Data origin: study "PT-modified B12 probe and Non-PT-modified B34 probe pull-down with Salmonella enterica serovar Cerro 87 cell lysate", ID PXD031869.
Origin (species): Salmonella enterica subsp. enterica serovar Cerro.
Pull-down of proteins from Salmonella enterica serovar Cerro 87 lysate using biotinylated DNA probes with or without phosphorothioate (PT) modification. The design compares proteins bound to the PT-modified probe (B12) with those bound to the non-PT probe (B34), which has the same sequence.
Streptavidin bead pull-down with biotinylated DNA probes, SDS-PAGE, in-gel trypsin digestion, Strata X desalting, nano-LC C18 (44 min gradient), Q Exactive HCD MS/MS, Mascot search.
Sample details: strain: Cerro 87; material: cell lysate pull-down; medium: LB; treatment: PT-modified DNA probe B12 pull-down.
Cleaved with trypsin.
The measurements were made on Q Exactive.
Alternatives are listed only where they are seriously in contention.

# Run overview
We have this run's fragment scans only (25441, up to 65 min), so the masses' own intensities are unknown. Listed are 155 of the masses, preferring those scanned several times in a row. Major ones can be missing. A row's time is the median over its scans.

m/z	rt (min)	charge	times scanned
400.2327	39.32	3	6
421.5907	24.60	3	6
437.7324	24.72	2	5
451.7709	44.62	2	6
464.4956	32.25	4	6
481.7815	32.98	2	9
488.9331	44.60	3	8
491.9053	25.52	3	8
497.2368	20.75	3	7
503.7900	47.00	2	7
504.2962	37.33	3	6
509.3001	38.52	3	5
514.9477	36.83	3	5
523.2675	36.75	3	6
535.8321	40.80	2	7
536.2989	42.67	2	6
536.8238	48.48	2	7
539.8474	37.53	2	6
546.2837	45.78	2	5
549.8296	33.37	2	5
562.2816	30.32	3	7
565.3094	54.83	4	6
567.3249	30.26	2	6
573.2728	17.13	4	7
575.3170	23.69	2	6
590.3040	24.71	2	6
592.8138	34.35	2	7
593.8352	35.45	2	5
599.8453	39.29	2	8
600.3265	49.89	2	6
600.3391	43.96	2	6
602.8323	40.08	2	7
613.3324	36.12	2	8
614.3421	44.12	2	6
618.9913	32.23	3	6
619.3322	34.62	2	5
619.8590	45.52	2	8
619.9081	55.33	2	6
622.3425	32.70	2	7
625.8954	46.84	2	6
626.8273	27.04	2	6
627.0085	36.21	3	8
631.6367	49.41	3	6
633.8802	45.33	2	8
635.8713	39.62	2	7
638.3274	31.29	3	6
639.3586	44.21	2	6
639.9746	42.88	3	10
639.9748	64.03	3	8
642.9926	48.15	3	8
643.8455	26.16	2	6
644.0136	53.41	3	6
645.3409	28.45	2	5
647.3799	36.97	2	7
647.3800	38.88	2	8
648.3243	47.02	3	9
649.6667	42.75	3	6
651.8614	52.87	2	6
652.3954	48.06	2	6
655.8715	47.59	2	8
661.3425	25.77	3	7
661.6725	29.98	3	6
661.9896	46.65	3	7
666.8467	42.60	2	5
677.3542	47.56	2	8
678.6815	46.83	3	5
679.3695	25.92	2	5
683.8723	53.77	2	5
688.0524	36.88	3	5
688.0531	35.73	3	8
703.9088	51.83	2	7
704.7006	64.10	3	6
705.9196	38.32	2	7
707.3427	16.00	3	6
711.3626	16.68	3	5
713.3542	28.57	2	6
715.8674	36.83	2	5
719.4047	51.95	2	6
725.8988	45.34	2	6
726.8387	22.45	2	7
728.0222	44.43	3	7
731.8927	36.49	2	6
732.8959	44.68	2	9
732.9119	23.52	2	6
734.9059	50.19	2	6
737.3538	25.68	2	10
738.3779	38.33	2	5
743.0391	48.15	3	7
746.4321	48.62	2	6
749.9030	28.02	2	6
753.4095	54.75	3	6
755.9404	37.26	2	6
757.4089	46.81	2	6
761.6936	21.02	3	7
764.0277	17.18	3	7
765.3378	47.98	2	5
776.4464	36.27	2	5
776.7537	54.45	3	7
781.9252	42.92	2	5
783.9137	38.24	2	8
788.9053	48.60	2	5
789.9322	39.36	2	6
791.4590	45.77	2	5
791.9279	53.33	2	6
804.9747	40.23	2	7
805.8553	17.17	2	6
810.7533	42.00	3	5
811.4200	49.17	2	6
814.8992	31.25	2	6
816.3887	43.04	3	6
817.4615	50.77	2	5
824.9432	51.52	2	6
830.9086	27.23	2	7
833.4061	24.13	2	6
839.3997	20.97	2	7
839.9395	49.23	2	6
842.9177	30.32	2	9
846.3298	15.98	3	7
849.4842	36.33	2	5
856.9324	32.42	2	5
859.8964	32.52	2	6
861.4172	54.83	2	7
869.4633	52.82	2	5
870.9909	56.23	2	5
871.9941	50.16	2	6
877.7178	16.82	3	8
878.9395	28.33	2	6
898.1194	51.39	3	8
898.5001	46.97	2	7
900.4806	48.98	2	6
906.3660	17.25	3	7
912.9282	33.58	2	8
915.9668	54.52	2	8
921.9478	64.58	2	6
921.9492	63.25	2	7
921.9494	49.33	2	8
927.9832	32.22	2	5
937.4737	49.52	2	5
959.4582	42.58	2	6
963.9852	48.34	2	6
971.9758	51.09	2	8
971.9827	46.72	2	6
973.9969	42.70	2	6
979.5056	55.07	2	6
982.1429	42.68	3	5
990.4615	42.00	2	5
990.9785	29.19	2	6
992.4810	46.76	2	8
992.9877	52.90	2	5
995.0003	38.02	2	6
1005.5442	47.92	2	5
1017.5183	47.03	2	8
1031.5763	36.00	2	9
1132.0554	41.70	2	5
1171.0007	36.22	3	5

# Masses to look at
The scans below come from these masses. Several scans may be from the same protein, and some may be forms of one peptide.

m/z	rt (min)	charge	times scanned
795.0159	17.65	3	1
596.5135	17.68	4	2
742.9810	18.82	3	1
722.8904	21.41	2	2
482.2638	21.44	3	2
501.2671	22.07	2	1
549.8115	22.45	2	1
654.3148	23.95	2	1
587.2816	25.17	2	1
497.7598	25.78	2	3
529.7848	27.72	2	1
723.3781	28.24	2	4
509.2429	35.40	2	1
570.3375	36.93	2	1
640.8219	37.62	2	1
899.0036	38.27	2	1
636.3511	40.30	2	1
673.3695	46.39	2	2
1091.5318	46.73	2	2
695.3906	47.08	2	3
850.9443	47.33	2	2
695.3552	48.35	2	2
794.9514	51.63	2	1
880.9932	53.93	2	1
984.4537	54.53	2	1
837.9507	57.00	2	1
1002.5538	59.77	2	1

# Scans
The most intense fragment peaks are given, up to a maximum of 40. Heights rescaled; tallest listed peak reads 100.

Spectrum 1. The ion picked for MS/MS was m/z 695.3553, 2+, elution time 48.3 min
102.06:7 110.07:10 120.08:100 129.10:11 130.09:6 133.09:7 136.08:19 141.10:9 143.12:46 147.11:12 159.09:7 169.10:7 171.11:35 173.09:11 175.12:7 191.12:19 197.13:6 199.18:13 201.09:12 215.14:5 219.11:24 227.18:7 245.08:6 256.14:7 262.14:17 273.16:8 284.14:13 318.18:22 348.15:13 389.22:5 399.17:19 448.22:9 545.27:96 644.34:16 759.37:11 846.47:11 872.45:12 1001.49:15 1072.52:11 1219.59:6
Peptide candidates:
  AVFAELDVPWDK, probability 0.99
Assigned peaks:
y1: 147.11
y2: 262.14
y3: 448.22
y4: 545.27
y5: 644.34
y6: 759.37
y7: 872.45
y8: 1001.49
y9: 1072.52
y10: 1219.59
b2: 171.11
b3: 318.18
b4: 389.22
y1-H2O: 129.10
y1-NH3: 130.09
a2: 143.12
int(AE-CO): 173.09
int(FA-CO): 191.12
int(VP): 197.13
int(AE): 201.09
int(FA): 219.11
int(PW-CO): 256.14
int(PW): 284.14
int(FAE): 348.15
int(PWD): 399.17
imm(E): 102.06
imm(F): 120.08
imm(W): 159.09

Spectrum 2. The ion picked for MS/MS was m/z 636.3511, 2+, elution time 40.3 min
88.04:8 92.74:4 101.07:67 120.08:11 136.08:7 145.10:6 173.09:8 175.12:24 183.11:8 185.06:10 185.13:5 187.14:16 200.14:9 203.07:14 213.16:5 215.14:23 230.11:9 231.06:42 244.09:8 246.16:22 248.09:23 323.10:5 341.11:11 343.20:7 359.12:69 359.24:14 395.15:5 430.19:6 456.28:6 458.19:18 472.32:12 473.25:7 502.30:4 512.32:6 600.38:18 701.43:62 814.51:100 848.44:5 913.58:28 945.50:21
Peptide candidates:
  DDQVLTQLIAR, probability 0.99
Assigned peaks:
y1: 175.12
y2: 246.16
y3: 359.24
y4: 472.32
y5: 600.38
y6: 701.43
y7: 814.51
y8: 913.58
b2: 231.06
b3: 359.12
b4: 458.19
y9-H2O++: 512.32
b3-H2O: 341.11
a1: 88.04
a2: 203.07
a4: 430.19
int(IA): 185.13
int(LT-CO): 187.14
int(VL): 213.16
int(LT): 215.14
int(TQ): 230.11
int(DQ): 244.09
int(LTQ): 343.20
imm(Q): 101.07

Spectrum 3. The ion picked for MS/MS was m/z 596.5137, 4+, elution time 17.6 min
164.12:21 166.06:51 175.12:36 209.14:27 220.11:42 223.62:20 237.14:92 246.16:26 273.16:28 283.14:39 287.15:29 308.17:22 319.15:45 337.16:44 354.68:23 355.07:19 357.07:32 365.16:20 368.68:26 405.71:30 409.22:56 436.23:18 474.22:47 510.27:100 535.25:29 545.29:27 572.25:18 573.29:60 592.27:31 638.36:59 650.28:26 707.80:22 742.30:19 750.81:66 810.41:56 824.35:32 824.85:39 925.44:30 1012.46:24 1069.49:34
Peptide candidates:
  VHAQHYFSDDNGSDGDKTYAR, probability 0.99
Assigned peaks:
y1: 175.12
y2: 246.16
y3: 409.22
y4: 510.27
y5: 638.36
y7: 810.41
y7++: 405.71
y8: 925.44
y9: 1012.46
y10: 1069.49
y10++: 535.25
y11++: 592.27
y14++: 750.81
y15++: 824.35
b2: 237.14
b3: 308.17
b4: 436.23
b5: 573.29
b5++: 287.15
b6++: 368.68
y14-NH3++: 742.30
a2: 209.14
a5: 545.29
int(HAQ): 337.16
int(HAQH): 474.22
y15++ iso1: 824.85

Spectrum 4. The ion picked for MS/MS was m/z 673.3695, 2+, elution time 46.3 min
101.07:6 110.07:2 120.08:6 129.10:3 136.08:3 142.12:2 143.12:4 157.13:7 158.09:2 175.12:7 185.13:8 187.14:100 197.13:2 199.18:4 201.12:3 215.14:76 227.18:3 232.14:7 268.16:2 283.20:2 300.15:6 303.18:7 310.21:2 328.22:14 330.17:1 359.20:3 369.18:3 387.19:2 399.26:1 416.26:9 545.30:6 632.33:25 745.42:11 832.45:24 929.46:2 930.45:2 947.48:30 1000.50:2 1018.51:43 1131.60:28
Peptide candidates:
  TLLADSLSELAGR, probability 0.99
Assigned peaks:
y1: 175.12
y2: 232.14
y3: 303.18
y4: 416.26
y5: 545.30
y6: 632.33
y7: 745.42
y8: 832.45
y9: 947.48
y10: 1018.51
y11: 1131.60
b2: 215.14
b3: 328.22
b4: 399.26
y1-NH3: 158.09
y9-NH3: 930.45
y10-H2O: 1000.50
b2-H2O: 197.13
b3-H2O: 310.21
a2: 187.14
int(LA-CO): 157.13
int(LA): 185.13
int(LL-CO): 199.18
int(SL): 201.12
int(LL): 227.18
int(LAD): 300.15
int(LSE): 330.17
int(LADS): 387.19

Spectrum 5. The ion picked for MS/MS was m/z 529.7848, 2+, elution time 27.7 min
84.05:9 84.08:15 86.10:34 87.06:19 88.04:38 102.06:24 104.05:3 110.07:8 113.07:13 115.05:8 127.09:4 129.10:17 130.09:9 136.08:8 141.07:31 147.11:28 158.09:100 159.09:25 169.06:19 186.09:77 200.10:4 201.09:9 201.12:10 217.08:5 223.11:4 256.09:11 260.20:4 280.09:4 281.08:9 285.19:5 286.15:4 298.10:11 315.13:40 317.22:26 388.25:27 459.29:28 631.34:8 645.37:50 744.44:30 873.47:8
Peptide candidates:
  NAEVWAAGLK, probability 0.99
Assigned peaks:
y1: 147.11
y2: 260.20
y3: 317.22
y4: 388.25
y5: 459.29
y6: 645.37
y7: 744.44
y8: 873.47
b2: 186.09
b3: 315.13
y1-H2O: 129.10
y1-NH3: 130.09
b2-NH3: 169.06
b3-NH3: 298.10
a1: 87.06
a2: 158.09
int(AAG): 200.10
int(AE): 201.09
int(VW): 286.15
imm(E-H2O): 84.05
imm(K-NH3): 84.08
imm(L/I): 86.10
imm(E): 102.06
imm(W): 159.09

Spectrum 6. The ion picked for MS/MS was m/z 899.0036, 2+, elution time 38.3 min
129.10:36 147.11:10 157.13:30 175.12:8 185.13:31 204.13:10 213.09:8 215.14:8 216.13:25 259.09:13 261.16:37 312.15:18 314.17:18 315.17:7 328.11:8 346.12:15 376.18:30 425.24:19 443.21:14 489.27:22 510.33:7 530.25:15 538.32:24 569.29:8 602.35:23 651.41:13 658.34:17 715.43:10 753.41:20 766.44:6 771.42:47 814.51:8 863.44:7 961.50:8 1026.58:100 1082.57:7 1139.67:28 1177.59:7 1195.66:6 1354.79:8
Peptide candidates:
  AIEESKIPDVILIDGGK, probability 0.99
Assigned peaks:
y1: 147.11
y2: 204.13
y3: 261.16
y4: 376.18
y5: 489.27
y6: 602.35
y7: 715.43
y8: 814.51
y10: 1026.58
y11: 1139.67
y13: 1354.79
b2: 185.13
b3: 314.17
b4: 443.21
b5: 530.25
b6: 658.34
b7: 771.42
b10: 1082.57
b11: 1195.66
y1-H2O: 129.10
b7-H2O: 753.41
a2: 157.13
int(PD): 213.09
int(SK): 216.13
int(EE): 259.09
int(PDV): 312.15
int(EES-H2O): 328.11
int(EES): 346.12
int(IPDV): 425.24
int(PDVIL): 538.32
int(PDVILI): 651.41

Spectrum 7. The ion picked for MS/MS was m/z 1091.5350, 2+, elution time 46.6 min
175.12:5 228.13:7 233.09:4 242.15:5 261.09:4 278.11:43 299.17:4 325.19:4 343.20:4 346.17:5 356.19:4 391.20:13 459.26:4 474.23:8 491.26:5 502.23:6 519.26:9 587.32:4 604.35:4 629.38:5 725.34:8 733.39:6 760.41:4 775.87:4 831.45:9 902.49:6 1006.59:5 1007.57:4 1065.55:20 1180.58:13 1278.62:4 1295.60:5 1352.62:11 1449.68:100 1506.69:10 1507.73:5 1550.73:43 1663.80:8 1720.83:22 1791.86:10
Peptide candidates:
  YNIAGITPGDDYAAMNQVLR, probability 0.99
Assigned peaks:
y1: 175.12
y5: 629.38
y6: 760.41
y7: 831.45
y8: 902.49
y9: 1065.55
y10: 1180.58
y11: 1295.60
y12: 1352.62
y13: 1449.68
y13++: 725.34
y14: 1550.73
y14++: 775.87
y15: 1663.80
y16: 1720.83
y17: 1791.86
b2: 278.11
b3: 391.20
b5: 519.26
b7: 733.39
b2-NH3: 261.09
b5-NH3: 502.23
a5: 491.26
int(NI): 228.13
int(IAG): 242.15
int(NIA): 299.17
int(AGIT): 343.20
int(NIAG): 356.19

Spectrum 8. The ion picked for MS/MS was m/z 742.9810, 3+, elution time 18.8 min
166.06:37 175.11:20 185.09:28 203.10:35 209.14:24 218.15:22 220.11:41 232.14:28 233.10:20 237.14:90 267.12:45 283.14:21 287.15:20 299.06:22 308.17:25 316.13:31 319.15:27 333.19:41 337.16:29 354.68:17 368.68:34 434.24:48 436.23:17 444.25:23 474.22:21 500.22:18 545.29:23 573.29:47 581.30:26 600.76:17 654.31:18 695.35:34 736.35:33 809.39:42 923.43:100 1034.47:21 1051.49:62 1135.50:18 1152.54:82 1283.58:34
Relative to scan 3, this peptide measures about 156.10 Da lighter. Shared peaks include that scan's b2, b3, b4, b5, b5++ and b6++. Moved by the same mass: that scan's y7 to 654.31 (y6 here).
Peptide candidates:
  VHAQHYFSDDNGSDGDKTYA, probability 0.90
Assigned peaks:
y6: 654.31
b2: 237.14
b3: 308.17
b4: 436.23
b5: 573.29
b5++: 287.15
b6: 736.35
b6++: 368.68
b10++: 600.76
y6-NH3++: 319.15
a2: 209.14
a5: 545.29
int(HAQ): 337.16
int(AQHY): 500.22

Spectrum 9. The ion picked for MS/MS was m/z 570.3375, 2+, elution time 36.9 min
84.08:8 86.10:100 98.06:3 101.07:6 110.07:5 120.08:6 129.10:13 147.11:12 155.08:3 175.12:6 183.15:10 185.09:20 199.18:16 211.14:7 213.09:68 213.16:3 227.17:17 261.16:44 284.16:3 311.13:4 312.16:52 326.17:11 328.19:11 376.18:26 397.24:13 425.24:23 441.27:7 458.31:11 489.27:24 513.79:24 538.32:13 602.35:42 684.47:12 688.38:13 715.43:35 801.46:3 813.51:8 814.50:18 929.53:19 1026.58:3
Against scan 6, this peptide measures about 657.33 Da lighter. Recurring here: scan 6's y1, y3, y4, y5, y6, y7, y8 and y10. Shifted by that mass: that scan's b10 to 425.24 (b4 here), b11 to 538.32 (b5 here).
Peptide candidates:
  IPDVILIDGGK, probability 0.99
Assigned peaks:
y1: 147.11
y3: 261.16
y4: 376.18
y5: 489.27
y6: 602.35
y7: 715.43
y8: 814.50
y9: 929.53
y10: 1026.58
y10++: 513.79
b2: 211.14
b3: 326.17
b4: 425.24
b5: 538.32
y1-H2O: 129.10
a2: 183.15
a4: 397.24
int(PD-CO): 185.09
int(IL-CO): 199.18
int(PD): 213.09
int(VI): 213.16
int(IL): 227.17
int(PDV): 312.16
int(DVI): 328.19
int(DVIL): 441.27
imm(K-NH3): 84.08
imm(L/I): 86.10

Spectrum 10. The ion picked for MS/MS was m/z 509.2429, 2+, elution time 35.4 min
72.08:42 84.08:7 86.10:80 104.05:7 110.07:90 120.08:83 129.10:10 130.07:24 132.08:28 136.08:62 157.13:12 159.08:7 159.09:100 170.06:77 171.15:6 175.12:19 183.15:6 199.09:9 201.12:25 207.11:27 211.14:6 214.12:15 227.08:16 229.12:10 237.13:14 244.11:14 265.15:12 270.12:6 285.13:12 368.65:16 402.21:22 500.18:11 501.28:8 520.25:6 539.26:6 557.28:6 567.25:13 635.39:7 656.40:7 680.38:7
Peptide candidates:
  WGASDVHFV, probability 0.80
Assigned peaks:
y2: 265.15
y3: 402.21
y4: 501.28
b2: 244.11
imm(V): 72.08
imm(H): 110.07
imm(F): 120.08
imm(W): 159.09

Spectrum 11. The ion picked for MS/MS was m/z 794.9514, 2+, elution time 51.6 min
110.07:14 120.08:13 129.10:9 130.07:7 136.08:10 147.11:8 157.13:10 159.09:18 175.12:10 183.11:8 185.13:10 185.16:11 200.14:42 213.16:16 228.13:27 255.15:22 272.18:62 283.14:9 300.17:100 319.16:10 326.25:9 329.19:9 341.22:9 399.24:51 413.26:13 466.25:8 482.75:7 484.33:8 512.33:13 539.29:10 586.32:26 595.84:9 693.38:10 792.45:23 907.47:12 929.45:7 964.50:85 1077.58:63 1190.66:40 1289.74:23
Peptide candidates:
  WLVILGDVLNHGPR, probability 0.99
Assigned peaks:
y1: 175.12
y2: 272.18
y3: 329.19
y4: 466.25
y6: 693.38
y7: 792.45
y8: 907.47
y9: 964.50
y9++: 482.75
y10: 1077.58
y10++: 539.29
y11: 1190.66
y11++: 595.84
y12: 1289.74
b2: 300.17
b3: 399.24
b4: 512.33
y2-NH3: 255.15
a4: 484.33
int(LV-CO): 185.16
int(LN-CO): 200.14
int(LV): 213.16
int(LN): 228.13
int(LVI): 326.25
imm(H): 110.07
imm(W): 159.09

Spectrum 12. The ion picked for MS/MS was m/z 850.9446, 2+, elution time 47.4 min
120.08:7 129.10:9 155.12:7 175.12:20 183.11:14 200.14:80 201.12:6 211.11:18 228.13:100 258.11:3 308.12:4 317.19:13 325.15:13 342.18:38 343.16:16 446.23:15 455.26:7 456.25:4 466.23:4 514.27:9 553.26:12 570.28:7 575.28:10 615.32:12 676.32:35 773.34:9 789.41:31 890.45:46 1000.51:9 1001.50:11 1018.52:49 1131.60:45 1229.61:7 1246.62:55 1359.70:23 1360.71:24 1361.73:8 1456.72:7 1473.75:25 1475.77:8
Peptide candidates:
  NLNLDLQTLTEEAAR, probability 0.99
Assigned peaks:
y1: 175.12
y3: 317.19
y4: 446.23
y5: 575.28
y6: 676.32
y7: 789.41
y8: 890.45
y9: 1018.52
y10: 1131.60
y11: 1246.62
y12: 1359.70
y13: 1473.75
b2: 228.13
b3: 342.18
b4: 455.26
b5: 570.28
y9-H2O: 1000.51
y9-NH3: 1001.50
y11-NH3: 1229.61
y13-NH3: 1456.72
b2-NH3: 211.11
b3-NH3: 325.15
b5-NH3: 553.26
a2: 200.14
int(NLD): 343.16
y12 iso1: 1360.71

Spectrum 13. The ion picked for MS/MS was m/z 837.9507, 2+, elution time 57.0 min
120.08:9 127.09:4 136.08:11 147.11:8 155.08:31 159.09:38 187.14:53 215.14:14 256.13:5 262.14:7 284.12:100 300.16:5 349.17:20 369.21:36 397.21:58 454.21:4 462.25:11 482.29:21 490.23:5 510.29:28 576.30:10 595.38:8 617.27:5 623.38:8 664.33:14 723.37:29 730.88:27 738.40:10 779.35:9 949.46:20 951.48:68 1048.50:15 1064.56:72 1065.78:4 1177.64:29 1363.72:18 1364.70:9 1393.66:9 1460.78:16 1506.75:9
Peptide candidates:
  TLPGEILLDFNLSDK, probability 0.99
Assigned peaks:
y1: 147.11
y2: 262.14
y3: 349.17
y4: 462.25
y5: 576.30
y6: 723.37
y8: 951.48
y9: 1064.56
y10: 1177.64
y12: 1363.72
y13++: 730.88
b2: 215.14
b4: 369.21
a2: 187.14
int(PG-CO): 127.09
int(PG): 155.08
int(PGE): 284.12
int(GEI): 300.16
int(LPGE): 397.21
int(LDFN): 490.23
int(PGEIL): 510.29
int(PGEILL): 623.38
imm(F): 120.08

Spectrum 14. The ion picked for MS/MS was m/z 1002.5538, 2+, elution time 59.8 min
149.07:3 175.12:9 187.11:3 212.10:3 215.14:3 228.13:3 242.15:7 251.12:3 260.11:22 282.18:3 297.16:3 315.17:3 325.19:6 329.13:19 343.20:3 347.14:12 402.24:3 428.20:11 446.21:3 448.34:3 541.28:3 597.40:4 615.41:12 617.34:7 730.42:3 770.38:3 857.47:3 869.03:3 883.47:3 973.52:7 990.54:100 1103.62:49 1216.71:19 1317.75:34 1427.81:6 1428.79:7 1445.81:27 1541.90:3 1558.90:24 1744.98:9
Peptide candidates:
  MQSVLQTLLPYLNQSLR, probability 0.99
Assigned peaks:
y1: 175.12
y5: 617.34
y6: 730.42
y8: 990.54
y9: 1103.62
y10: 1216.71
y11: 1317.75
y12: 1445.81
y13: 1558.90
b2: 260.11
b3: 347.14
b4: 446.21
y8-NH3: 973.52
y12-H2O: 1427.81
y12-NH3: 1428.79
b3-H2O: 329.13
b4-H2O: 428.20
b5-H2O: 541.28
b8-H2O: 883.47
int(SV): 187.11
int(TL): 215.14
int(LN): 228.13
int(LQ): 242.15
int(QSV-H2O): 297.16
int(QSV): 315.17
int(LQT-H2O): 325.19
int(LQT): 343.20

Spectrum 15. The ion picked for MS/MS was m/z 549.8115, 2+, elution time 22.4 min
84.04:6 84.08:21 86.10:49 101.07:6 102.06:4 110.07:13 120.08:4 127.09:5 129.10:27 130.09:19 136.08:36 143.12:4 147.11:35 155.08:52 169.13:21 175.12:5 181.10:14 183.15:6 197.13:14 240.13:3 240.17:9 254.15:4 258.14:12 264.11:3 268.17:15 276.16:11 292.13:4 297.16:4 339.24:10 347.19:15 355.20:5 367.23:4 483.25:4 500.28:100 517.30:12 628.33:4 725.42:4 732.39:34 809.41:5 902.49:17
Peptide candidates:
  VPGISQGLAEK, probability 0.99
Assigned peaks:
y1: 147.11
y2: 276.16
y3: 347.19
y5: 517.30
y7: 732.39
y9: 902.49
y10++: 500.28
b2: 197.13
b3: 254.15
b4: 367.23
y1-H2O: 129.10
y1-NH3: 130.09
y2-H2O: 258.14
y6-NH3: 628.33
a2: 169.13
a4: 339.24
int(PG-CO): 127.09
int(PG): 155.08
int(PGI): 268.17
int(PGIS): 355.20
int(PGISQ): 483.25
imm(E-H2O): 84.04
imm(K-NH3): 84.08
imm(L/I): 86.10
imm(Q): 101.07
imm(E): 102.06

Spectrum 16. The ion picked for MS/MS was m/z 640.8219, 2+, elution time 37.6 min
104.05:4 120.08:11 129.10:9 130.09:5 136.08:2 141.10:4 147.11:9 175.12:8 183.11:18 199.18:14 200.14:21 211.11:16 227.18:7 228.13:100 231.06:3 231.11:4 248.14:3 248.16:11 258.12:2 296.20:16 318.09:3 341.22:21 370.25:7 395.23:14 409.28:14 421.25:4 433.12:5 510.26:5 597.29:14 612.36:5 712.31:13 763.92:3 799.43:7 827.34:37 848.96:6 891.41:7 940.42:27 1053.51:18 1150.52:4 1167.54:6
Peptide candidates:
  INLLDDSDFTK, probability 0.99
Assigned peaks:
y1: 147.11
y2: 248.16
y3: 395.23
y4: 510.26
y5: 597.29
y6: 712.31
y7: 827.34
y8: 940.42
y9: 1053.51
y10: 1167.54
b2: 228.13
b3: 341.22
y1-H2O: 129.10
y1-NH3: 130.09
y10-NH3: 1150.52
b2-NH3: 211.11
a2: 200.14
int(LL-CO): 199.18
int(LL): 227.18
int(DD): 231.06
int(DDS): 318.09
int(DDSD): 433.12
imm(F): 120.08

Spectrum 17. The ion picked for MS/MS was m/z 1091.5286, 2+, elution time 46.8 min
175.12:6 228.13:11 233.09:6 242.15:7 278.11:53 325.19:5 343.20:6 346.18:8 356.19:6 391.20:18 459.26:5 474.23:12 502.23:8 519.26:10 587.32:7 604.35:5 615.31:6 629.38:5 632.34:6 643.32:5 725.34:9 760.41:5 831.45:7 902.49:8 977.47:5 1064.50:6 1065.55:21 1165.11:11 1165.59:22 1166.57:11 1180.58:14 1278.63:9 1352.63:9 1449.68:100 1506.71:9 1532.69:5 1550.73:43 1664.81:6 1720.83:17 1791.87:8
Same precursor as scan 7 and at about the same time. The peaks in common include that scan's y9, y10, y12, y13, y13++, y14, y16 and y17.
Peptide candidates:
  YNIAGITPGDDYAAMNQVLR, probability 0.99
Assigned peaks:
y1: 175.12
y5: 629.38
y6: 760.41
y7: 831.45
y8: 902.49
y9: 1065.55
y10: 1180.58
y12: 1352.63
y13: 1449.68
y13++: 725.34
y14: 1550.73
y16: 1720.83
y17: 1791.87
b2: 278.11
b3: 391.20
b5: 519.26
b6: 632.34
b5-NH3: 502.23
b6-NH3: 615.31
a6: 604.35
int(NI): 228.13
int(IAG): 242.15
int(AGIT): 343.20
int(NIAG): 356.19

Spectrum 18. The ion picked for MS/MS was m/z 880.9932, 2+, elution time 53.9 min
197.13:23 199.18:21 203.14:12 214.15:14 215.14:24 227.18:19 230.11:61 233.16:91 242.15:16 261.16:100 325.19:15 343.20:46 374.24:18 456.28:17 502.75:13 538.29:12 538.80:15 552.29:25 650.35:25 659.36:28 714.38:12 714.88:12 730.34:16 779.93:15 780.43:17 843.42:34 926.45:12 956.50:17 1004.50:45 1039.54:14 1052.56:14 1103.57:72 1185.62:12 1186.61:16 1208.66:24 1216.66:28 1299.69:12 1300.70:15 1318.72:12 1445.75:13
Peptide candidates:
  LFLSGKDDQVLTQLIA, probability 0.99
Assigned peaks:
y2: 203.14
y12: 1300.70
b2: 261.16
b3: 374.24
b9: 1004.50
b9++: 502.75
b10: 1103.57
b10++: 552.29
b11: 1216.66
b12++: 659.36
b13: 1445.75
b14++: 779.93
b12-H2O: 1299.69
b12-H2O++: 650.35
b13-H2O++: 714.38
b13-NH3++: 714.88
a2: 233.16
int(LT-H2O): 197.13
int(LI-CO): 199.18
int(QL-CO): 214.15
int(LT): 215.14
int(LI): 227.18
int(TQ): 230.11
int(QL): 242.15
int(LTQ-H2O): 325.19
int(LTQ): 343.20
int(LTQL): 456.28
b14++ iso1: 780.43

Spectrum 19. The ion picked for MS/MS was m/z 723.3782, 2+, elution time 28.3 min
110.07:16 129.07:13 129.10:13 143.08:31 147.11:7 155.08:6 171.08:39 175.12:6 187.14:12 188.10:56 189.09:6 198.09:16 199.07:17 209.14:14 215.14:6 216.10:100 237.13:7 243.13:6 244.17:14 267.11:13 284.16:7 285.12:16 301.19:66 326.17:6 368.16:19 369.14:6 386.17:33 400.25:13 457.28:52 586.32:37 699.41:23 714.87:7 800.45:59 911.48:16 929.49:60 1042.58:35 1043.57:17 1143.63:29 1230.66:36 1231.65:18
Peptide candidates:
  NTSTLETIEGVGPK, probability 0.99
Assigned peaks:
y1: 147.11
y2: 244.17
y3: 301.19
y4: 400.25
y5: 457.28
y6: 586.32
y7: 699.41
y8: 800.45
y9: 929.49
y10: 1042.58
y11: 1143.63
y12: 1230.66
b2: 216.10
y1-H2O: 129.10
y3-NH3: 284.16
y9-H2O: 911.48
b2-H2O: 198.09
b2-NH3: 199.07
b3-H2O: 285.12
b4-H2O: 386.17
a2: 188.10
precursor-NH3++: 714.87
int(GP): 155.08
int(TS-H2O): 171.08
int(TL-CO): 187.14
int(TS): 189.09
int(TL): 215.14
int(LE): 243.13

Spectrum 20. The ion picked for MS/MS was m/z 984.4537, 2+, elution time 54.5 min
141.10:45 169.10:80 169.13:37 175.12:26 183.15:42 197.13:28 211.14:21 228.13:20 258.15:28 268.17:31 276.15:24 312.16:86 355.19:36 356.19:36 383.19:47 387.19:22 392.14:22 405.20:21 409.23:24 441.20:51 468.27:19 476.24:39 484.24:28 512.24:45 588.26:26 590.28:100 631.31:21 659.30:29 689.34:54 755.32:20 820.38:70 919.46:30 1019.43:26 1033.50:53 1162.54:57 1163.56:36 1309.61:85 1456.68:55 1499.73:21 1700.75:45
Peptide candidates:
  APVDEFFENVMVNAEEK, probability 0.99
Assigned peaks:
y2: 276.15
y3: 405.20
y4: 476.24
y5: 590.28
y6: 689.34
y7: 820.38
y8: 919.46
y9: 1033.50
y10: 1162.54
y11: 1309.61
y12: 1456.68
y14: 1700.75
b2: 169.10
b3: 268.17
b4: 383.19
b5: 512.24
b6: 659.30
y2-H2O: 258.15
y3-H2O: 387.19
a2: 141.10
a5: 484.24
int(PV-CO): 169.13
int(PV): 197.13
int(PVD): 312.16
int(DEF): 392.14
int(PVDE): 441.20
int(PVDEF): 588.26

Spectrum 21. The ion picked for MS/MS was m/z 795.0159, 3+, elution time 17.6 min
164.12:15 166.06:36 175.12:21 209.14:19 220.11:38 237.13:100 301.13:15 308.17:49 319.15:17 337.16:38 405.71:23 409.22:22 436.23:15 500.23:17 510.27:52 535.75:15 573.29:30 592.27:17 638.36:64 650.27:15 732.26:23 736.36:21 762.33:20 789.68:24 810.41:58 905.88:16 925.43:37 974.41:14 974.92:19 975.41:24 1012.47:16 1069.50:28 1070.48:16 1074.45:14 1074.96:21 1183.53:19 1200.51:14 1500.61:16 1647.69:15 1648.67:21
The same neutral mass as scan 3, at another charge and at about the same time. The peaks in common include that scan's y4, y5, y7, y7++, y8, y9, y10 and y11++.
Peptide candidates:
  VHAQHYFSDDNGSDGDKTYAR, probability 0.99
Assigned peaks:
y1: 175.12
y3: 409.22
y4: 510.27
y5: 638.36
y7: 810.41
y7++: 405.71
y8: 925.43
y9: 1012.47
y10: 1069.50
y11: 1183.53
y11++: 592.27
y14: 1500.61
y15: 1647.69
y16++: 905.88
y17++: 974.41
b2: 237.13
b3: 308.17
b4: 436.23
b5: 573.29
b6: 736.36
b10: 1200.51
a2: 209.14
int(HY): 301.13
int(HAQ): 337.16
int(AQHY): 500.23

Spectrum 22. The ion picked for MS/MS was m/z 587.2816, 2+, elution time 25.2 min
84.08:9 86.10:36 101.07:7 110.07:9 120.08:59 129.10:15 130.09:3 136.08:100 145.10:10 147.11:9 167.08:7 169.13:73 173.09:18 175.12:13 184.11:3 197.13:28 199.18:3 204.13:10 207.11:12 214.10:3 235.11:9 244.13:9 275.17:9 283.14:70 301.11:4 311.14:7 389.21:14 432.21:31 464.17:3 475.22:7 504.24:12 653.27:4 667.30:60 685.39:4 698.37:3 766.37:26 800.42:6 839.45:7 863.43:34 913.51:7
Peptide candidates:
  YFPVYDNAGK, probability 0.99
Assigned peaks:
y1: 147.11
y2: 204.13
y3: 275.17
y4: 389.21
y5: 504.24
y6: 667.30
y7: 766.37
y8: 863.43
y8++: 432.21
b2: 311.14
y1-H2O: 129.10
y1-NH3: 130.09
a2: 283.14
int(PV-CO): 169.13
int(PV): 197.13
int(DNA): 301.11
int(YDNA): 464.17
int(PVYD): 475.22
imm(K-NH3): 84.08
imm(F): 120.08
imm(Y): 136.08

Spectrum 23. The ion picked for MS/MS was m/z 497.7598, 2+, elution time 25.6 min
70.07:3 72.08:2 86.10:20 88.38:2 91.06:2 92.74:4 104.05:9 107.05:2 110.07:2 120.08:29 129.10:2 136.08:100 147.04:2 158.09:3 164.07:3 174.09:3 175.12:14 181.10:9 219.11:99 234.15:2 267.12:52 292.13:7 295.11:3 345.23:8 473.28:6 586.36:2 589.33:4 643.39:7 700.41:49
Peptide candidates:
  YMGGLQGLR, probability 0.99
Assigned peaks:
y1: 175.12
y3: 345.23
y4: 473.28
y5: 586.36
y6: 643.39
y7: 700.41
b2: 295.11
y1-NH3: 158.09
a2: 267.12
imm(L/I): 86.10
imm(M): 104.05
imm(Y): 136.08

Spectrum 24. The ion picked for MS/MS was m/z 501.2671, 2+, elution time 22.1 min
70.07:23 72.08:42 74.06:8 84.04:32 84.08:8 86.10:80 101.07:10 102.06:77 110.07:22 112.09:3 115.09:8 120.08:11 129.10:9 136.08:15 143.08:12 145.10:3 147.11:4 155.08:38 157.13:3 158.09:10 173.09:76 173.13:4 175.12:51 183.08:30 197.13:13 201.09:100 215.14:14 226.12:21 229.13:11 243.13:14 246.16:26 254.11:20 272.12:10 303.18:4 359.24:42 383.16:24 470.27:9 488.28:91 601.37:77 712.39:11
Peptide candidates:
  EAAEIELAR, probability 0.99
Assigned peaks:
y1: 175.12
y2: 246.16
y3: 359.24
y4: 488.28
y5: 601.37
b2: 201.09
b3: 272.12
y1-NH3: 158.09
y2-NH3: 229.13
y4-H2O: 470.27
y6-H2O: 712.39
b2-H2O: 183.08
b3-H2O: 254.11
b4-H2O: 383.16
a1: 102.06
a2: 173.09
int(AA-CO): 115.09
int(AA): 143.08
int(EI-CO): 215.14
int(EI): 243.13
imm(E-H2O): 84.04
imm(L/I): 86.10
imm(R-NH3): 112.09

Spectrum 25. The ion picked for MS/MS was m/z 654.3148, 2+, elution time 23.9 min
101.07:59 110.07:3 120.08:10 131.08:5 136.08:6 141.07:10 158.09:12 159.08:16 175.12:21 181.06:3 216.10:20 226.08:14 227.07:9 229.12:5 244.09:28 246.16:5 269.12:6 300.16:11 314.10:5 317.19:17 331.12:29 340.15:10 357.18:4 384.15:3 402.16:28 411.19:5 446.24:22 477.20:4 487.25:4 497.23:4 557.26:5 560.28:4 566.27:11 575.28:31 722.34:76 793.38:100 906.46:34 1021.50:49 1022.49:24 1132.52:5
Peptide candidates:
  ASQDLAFEEAAR, probability 0.99
Assigned peaks:
y1: 175.12
y2: 246.16
y3: 317.19
y4: 446.24
y5: 575.28
y6: 722.34
y7: 793.38
y8: 906.46
y9: 1021.50
b2: 159.08
b4: 402.16
y1-NH3: 158.09
y5-H2O: 557.26
y10-NH3: 1132.52
y10-H2O++: 566.27
b2-H2O: 141.07
b3-H2O: 269.12
b4-H2O: 384.15
b5-H2O: 497.23
a2: 131.08
int(SQ): 216.10
int(DL): 229.12
int(QD): 244.09
int(SQD): 331.12
int(QDL): 357.18
int(AFEE): 477.20
imm(Q): 101.07
imm(F): 120.08

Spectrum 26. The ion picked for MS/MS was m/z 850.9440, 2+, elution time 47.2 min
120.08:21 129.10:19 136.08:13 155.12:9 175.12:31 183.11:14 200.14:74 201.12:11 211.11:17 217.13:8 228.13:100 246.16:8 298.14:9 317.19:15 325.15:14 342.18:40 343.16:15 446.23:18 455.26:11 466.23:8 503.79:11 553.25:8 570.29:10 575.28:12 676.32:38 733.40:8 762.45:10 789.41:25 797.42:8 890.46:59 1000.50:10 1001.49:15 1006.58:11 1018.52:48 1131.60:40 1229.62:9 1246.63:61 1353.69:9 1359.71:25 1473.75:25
The same precursor as scan 12 and at about the same time. The peaks in common include that scan's y6, y7, y8, y9, y10, y11, y12 and y13.
Peptide candidates:
  NLNLDLQTLTEEAAR, probability 0.99
Assigned peaks:
y1: 175.12
y2: 246.16
y3: 317.19
y4: 446.23
y5: 575.28
y6: 676.32
y7: 789.41
y8: 890.46
y9: 1018.52
y10: 1131.60
y11: 1246.63
y12: 1359.71
y13: 1473.75
b2: 228.13
b3: 342.18
b4: 455.26
b5: 570.29
y9-H2O: 1000.50
y9-NH3: 1001.49
b2-NH3: 211.11
b3-NH3: 325.15
a2: 200.14

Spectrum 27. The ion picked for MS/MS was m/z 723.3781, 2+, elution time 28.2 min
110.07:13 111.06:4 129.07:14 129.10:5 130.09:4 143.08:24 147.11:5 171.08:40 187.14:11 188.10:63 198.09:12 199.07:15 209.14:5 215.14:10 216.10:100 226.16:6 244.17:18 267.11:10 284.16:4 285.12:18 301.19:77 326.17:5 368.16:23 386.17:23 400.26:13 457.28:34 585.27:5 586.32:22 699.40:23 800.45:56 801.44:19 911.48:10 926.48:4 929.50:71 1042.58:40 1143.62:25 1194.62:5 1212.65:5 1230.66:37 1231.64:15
Same precursor as scan 19 and at about the same time. The peaks in common include scan 19's y5, y6, y7, y8, y9, y10, y11 and y12.
Peptide candidates:
  NTSTLETIEGVGPK, probability 0.99
Assigned peaks:
y1: 147.11
y2: 244.17
y3: 301.19
y4: 400.26
y5: 457.28
y6: 586.32
y7: 699.40
y8: 800.45
y9: 929.50
y10: 1042.58
y11: 1143.62
y12: 1230.66
b2: 216.10
y1-H2O: 129.10
y1-NH3: 130.09
y2-H2O: 226.16
y3-NH3: 284.16
y9-H2O: 911.48
y12-H2O: 1212.65
b2-H2O: 198.09
b2-NH3: 199.07
b3-H2O: 285.12
b4-H2O: 386.17
a2: 188.10
int(TL-CO): 187.14
int(TL): 215.14

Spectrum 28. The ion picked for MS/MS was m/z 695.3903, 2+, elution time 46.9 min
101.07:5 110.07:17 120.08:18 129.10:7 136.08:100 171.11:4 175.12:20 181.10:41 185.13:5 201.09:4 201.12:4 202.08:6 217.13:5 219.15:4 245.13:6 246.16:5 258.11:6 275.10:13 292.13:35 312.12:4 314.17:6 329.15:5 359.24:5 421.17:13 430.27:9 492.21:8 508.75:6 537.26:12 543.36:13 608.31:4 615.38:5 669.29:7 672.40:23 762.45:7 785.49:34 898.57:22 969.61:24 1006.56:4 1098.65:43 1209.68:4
Peptide candidates:
  YQEALIELAALR, probability 0.99
Assigned peaks:
y1: 175.12
y3: 359.24
y5: 543.36
y6: 672.40
y7: 785.49
y8: 898.57
y9: 969.61
y10: 1098.65
b2: 292.13
b3: 421.17
b4: 492.21
y11-NH3: 1209.68
b2-NH3: 275.10
int(AL): 185.13
int(EA): 201.09
int(QE): 258.11
int(EAL): 314.17
int(QEA): 329.15
imm(Q): 101.07
imm(Y): 136.08

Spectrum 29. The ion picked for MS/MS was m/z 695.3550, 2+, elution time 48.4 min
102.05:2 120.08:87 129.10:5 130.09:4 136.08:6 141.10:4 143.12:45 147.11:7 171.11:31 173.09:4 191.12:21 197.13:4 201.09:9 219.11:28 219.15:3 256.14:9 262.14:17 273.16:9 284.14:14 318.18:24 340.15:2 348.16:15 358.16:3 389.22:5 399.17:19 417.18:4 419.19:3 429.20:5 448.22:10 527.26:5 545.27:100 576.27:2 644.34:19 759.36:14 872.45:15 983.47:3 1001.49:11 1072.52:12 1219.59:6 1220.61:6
Same precursor as scan 1 and at about the same time. Shared peaks include scan 1's y3, y4, y5, y6, y7, y8, y9 and y10.
Peptide candidates:
  AVFAELDVPWDK, probability 0.99
Assigned peaks:
y1: 147.11
y2: 262.14
y3: 448.22
y4: 545.27
y5: 644.34
y6: 759.36
y7: 872.45
y8: 1001.49
y9: 1072.52
y10: 1219.59
b2: 171.11
b3: 318.18
b4: 389.22
y1-H2O: 129.10
y1-NH3: 130.09
y4-H2O: 527.26
y8-H2O: 983.47
a2: 143.12
int(AE-CO): 173.09
int(FA-CO): 191.12
int(VP): 197.13
int(AE): 201.09
int(FA): 219.11
int(PW-CO): 256.14
int(PW): 284.14
int(ELD-H2O): 340.15
int(FAE): 348.16
int(ELD): 358.16
int(PWD): 399.17
int(AELD): 429.20
imm(E): 102.05
imm(F): 120.08

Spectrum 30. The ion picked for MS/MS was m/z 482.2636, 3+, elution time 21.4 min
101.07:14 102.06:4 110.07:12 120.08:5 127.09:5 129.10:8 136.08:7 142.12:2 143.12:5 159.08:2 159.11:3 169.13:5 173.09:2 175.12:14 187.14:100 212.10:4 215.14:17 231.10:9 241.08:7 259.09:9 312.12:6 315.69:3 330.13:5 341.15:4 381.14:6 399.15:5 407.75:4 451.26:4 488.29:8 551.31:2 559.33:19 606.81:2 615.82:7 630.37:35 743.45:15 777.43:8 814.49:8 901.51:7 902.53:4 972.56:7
Peptide candidates:
  TLEEASALAAANKR, probability 0.99
Assigned peaks:
y1: 175.12
y4: 488.29
y5: 559.33
y6: 630.37
y6++: 315.69
y7: 743.45
y8: 814.49
y8++: 407.75
y9: 901.51
y9++: 451.26
y10: 972.56
y11++: 551.31
y12++: 615.82
b2: 215.14
y12-H2O++: 606.81
a2: 187.14
int(AS): 159.08
int(EE-CO): 231.10
int(EE-H2O): 241.08
int(EE): 259.09
int(EEA-H2O): 312.12
int(EEA): 330.13
imm(E): 102.06

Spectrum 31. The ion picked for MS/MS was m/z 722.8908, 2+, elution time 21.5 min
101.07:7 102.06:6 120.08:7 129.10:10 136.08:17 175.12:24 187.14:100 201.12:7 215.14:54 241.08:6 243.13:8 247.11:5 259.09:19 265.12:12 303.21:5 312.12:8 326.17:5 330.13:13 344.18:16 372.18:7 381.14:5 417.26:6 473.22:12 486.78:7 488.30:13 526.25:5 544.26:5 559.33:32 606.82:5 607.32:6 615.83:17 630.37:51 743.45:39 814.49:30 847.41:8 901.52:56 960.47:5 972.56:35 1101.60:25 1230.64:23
The same neutral mass as scan 30, at another charge and at about the same time. The peaks in common include that scan's y4, y5, y6, y7, y8, y9, y10 and y12++.
Peptide candidates:
  TLEEASALAAANKR, probability 0.99
Assigned peaks:
y1: 175.12
y2: 303.21
y3: 417.26
y4: 488.30
y5: 559.33
y6: 630.37
y7: 743.45
y8: 814.49
y9: 901.52
y10: 972.56
y10++: 486.78
y11: 1101.60
y12: 1230.64
y12++: 615.83
b2: 215.14
b3: 344.18
b4: 473.22
b5: 544.26
y12-H2O++: 606.82
b3-H2O: 326.17
b5-H2O: 526.25
a2: 187.14
int(EE-H2O): 241.08
int(LE): 243.13
int(EE): 259.09
int(EEA-H2O): 312.12
int(EEA): 330.13
int(LEE): 372.18
imm(E): 102.06
y12-H2O++ iso1: 607.32

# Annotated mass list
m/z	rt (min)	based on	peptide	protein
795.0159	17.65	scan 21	VHAQHYFSDDNGSDGDKTYAR	ompD
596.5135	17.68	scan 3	VHAQHYFSDDNGSDGDKTYAR	ompD
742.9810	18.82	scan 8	VHAQHYFSDDNGSDGDKTYA	ompD
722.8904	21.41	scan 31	TLEEASALAAANKR	glyS
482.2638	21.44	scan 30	TLEEASALAAANKR	glyS
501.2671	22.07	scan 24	EAAEIELAR	glyS
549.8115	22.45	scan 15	VPGISQGLAEK	uvrC
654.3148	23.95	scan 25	ASQDLAFEEAAR	uvrC
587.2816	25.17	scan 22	YFPVYDNAGK	glyS
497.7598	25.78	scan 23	YMGGLQGLR	uvrC
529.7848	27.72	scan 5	NAEVWAAGLK	ompD
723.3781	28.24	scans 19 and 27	NTSTLETIEGVGPK	uvrC
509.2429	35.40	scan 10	WGASDVHFV (uncertain)	glyS, if the peptide is right
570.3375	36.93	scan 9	IPDVILIDGGK	uvrC
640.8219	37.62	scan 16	INLLDDSDFTK	ompD
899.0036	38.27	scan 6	AIEESKIPDVILIDGGK	uvrC
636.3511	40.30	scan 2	DDQVLTQLIAR	uvrC
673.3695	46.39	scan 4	TLLADSLSELAGR	uvrC
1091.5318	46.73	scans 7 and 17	YNIAGITPGDDYAAMNQVLR	uvrC
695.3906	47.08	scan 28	YQEALIELAALR	glyS
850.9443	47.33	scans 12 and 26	NLNLDLQTLTEEAAR	a variant or close relative of glyS
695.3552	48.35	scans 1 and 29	AVFAELDVPWDK	uvrC
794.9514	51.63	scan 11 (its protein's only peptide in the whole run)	WLVILGDVLNHGPR	Phosphoesterase (A0A2T9QCC3) (rests on one peptide)
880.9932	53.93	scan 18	LFLSGKDDQVLTQLIA	uvrC
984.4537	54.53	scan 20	APVDEFFENVMVNAEEK	glyS
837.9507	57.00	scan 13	TLPGEILLDFNLSDK	uvrC
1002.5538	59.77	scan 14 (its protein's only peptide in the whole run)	MQSVLQTLLPYLNQSLR	yceB (rests on one peptide)

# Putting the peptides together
- Scans 1, 2, 4, 6, 7, 9, 13, 15, 17, 18, 19, 23, 25, 27 and 29: 12 peptides of UvrABC system protein C (uvrC, O66041). These scans cover residues 197-213, 217-228, 312-339, 428-447, 453-469, 477-488, 554-567, 575-583 and 593-603 of its 610 residues.
- Scans 3, 5, 8, 16 and 21: 4 peptides of Outer membrane porin protein OmpD (ompD, P37592). These scans cover residues 38-58, 229-238 and 334-344 of its 362 residues.
- Scans 12, 20, 22, 24, 26, 28, 30 and 31: 6 peptides of Glycine--tRNA ligase beta subunit (glyS, Q8ZL96) or of its close relatives. Scan 10 may belong here too.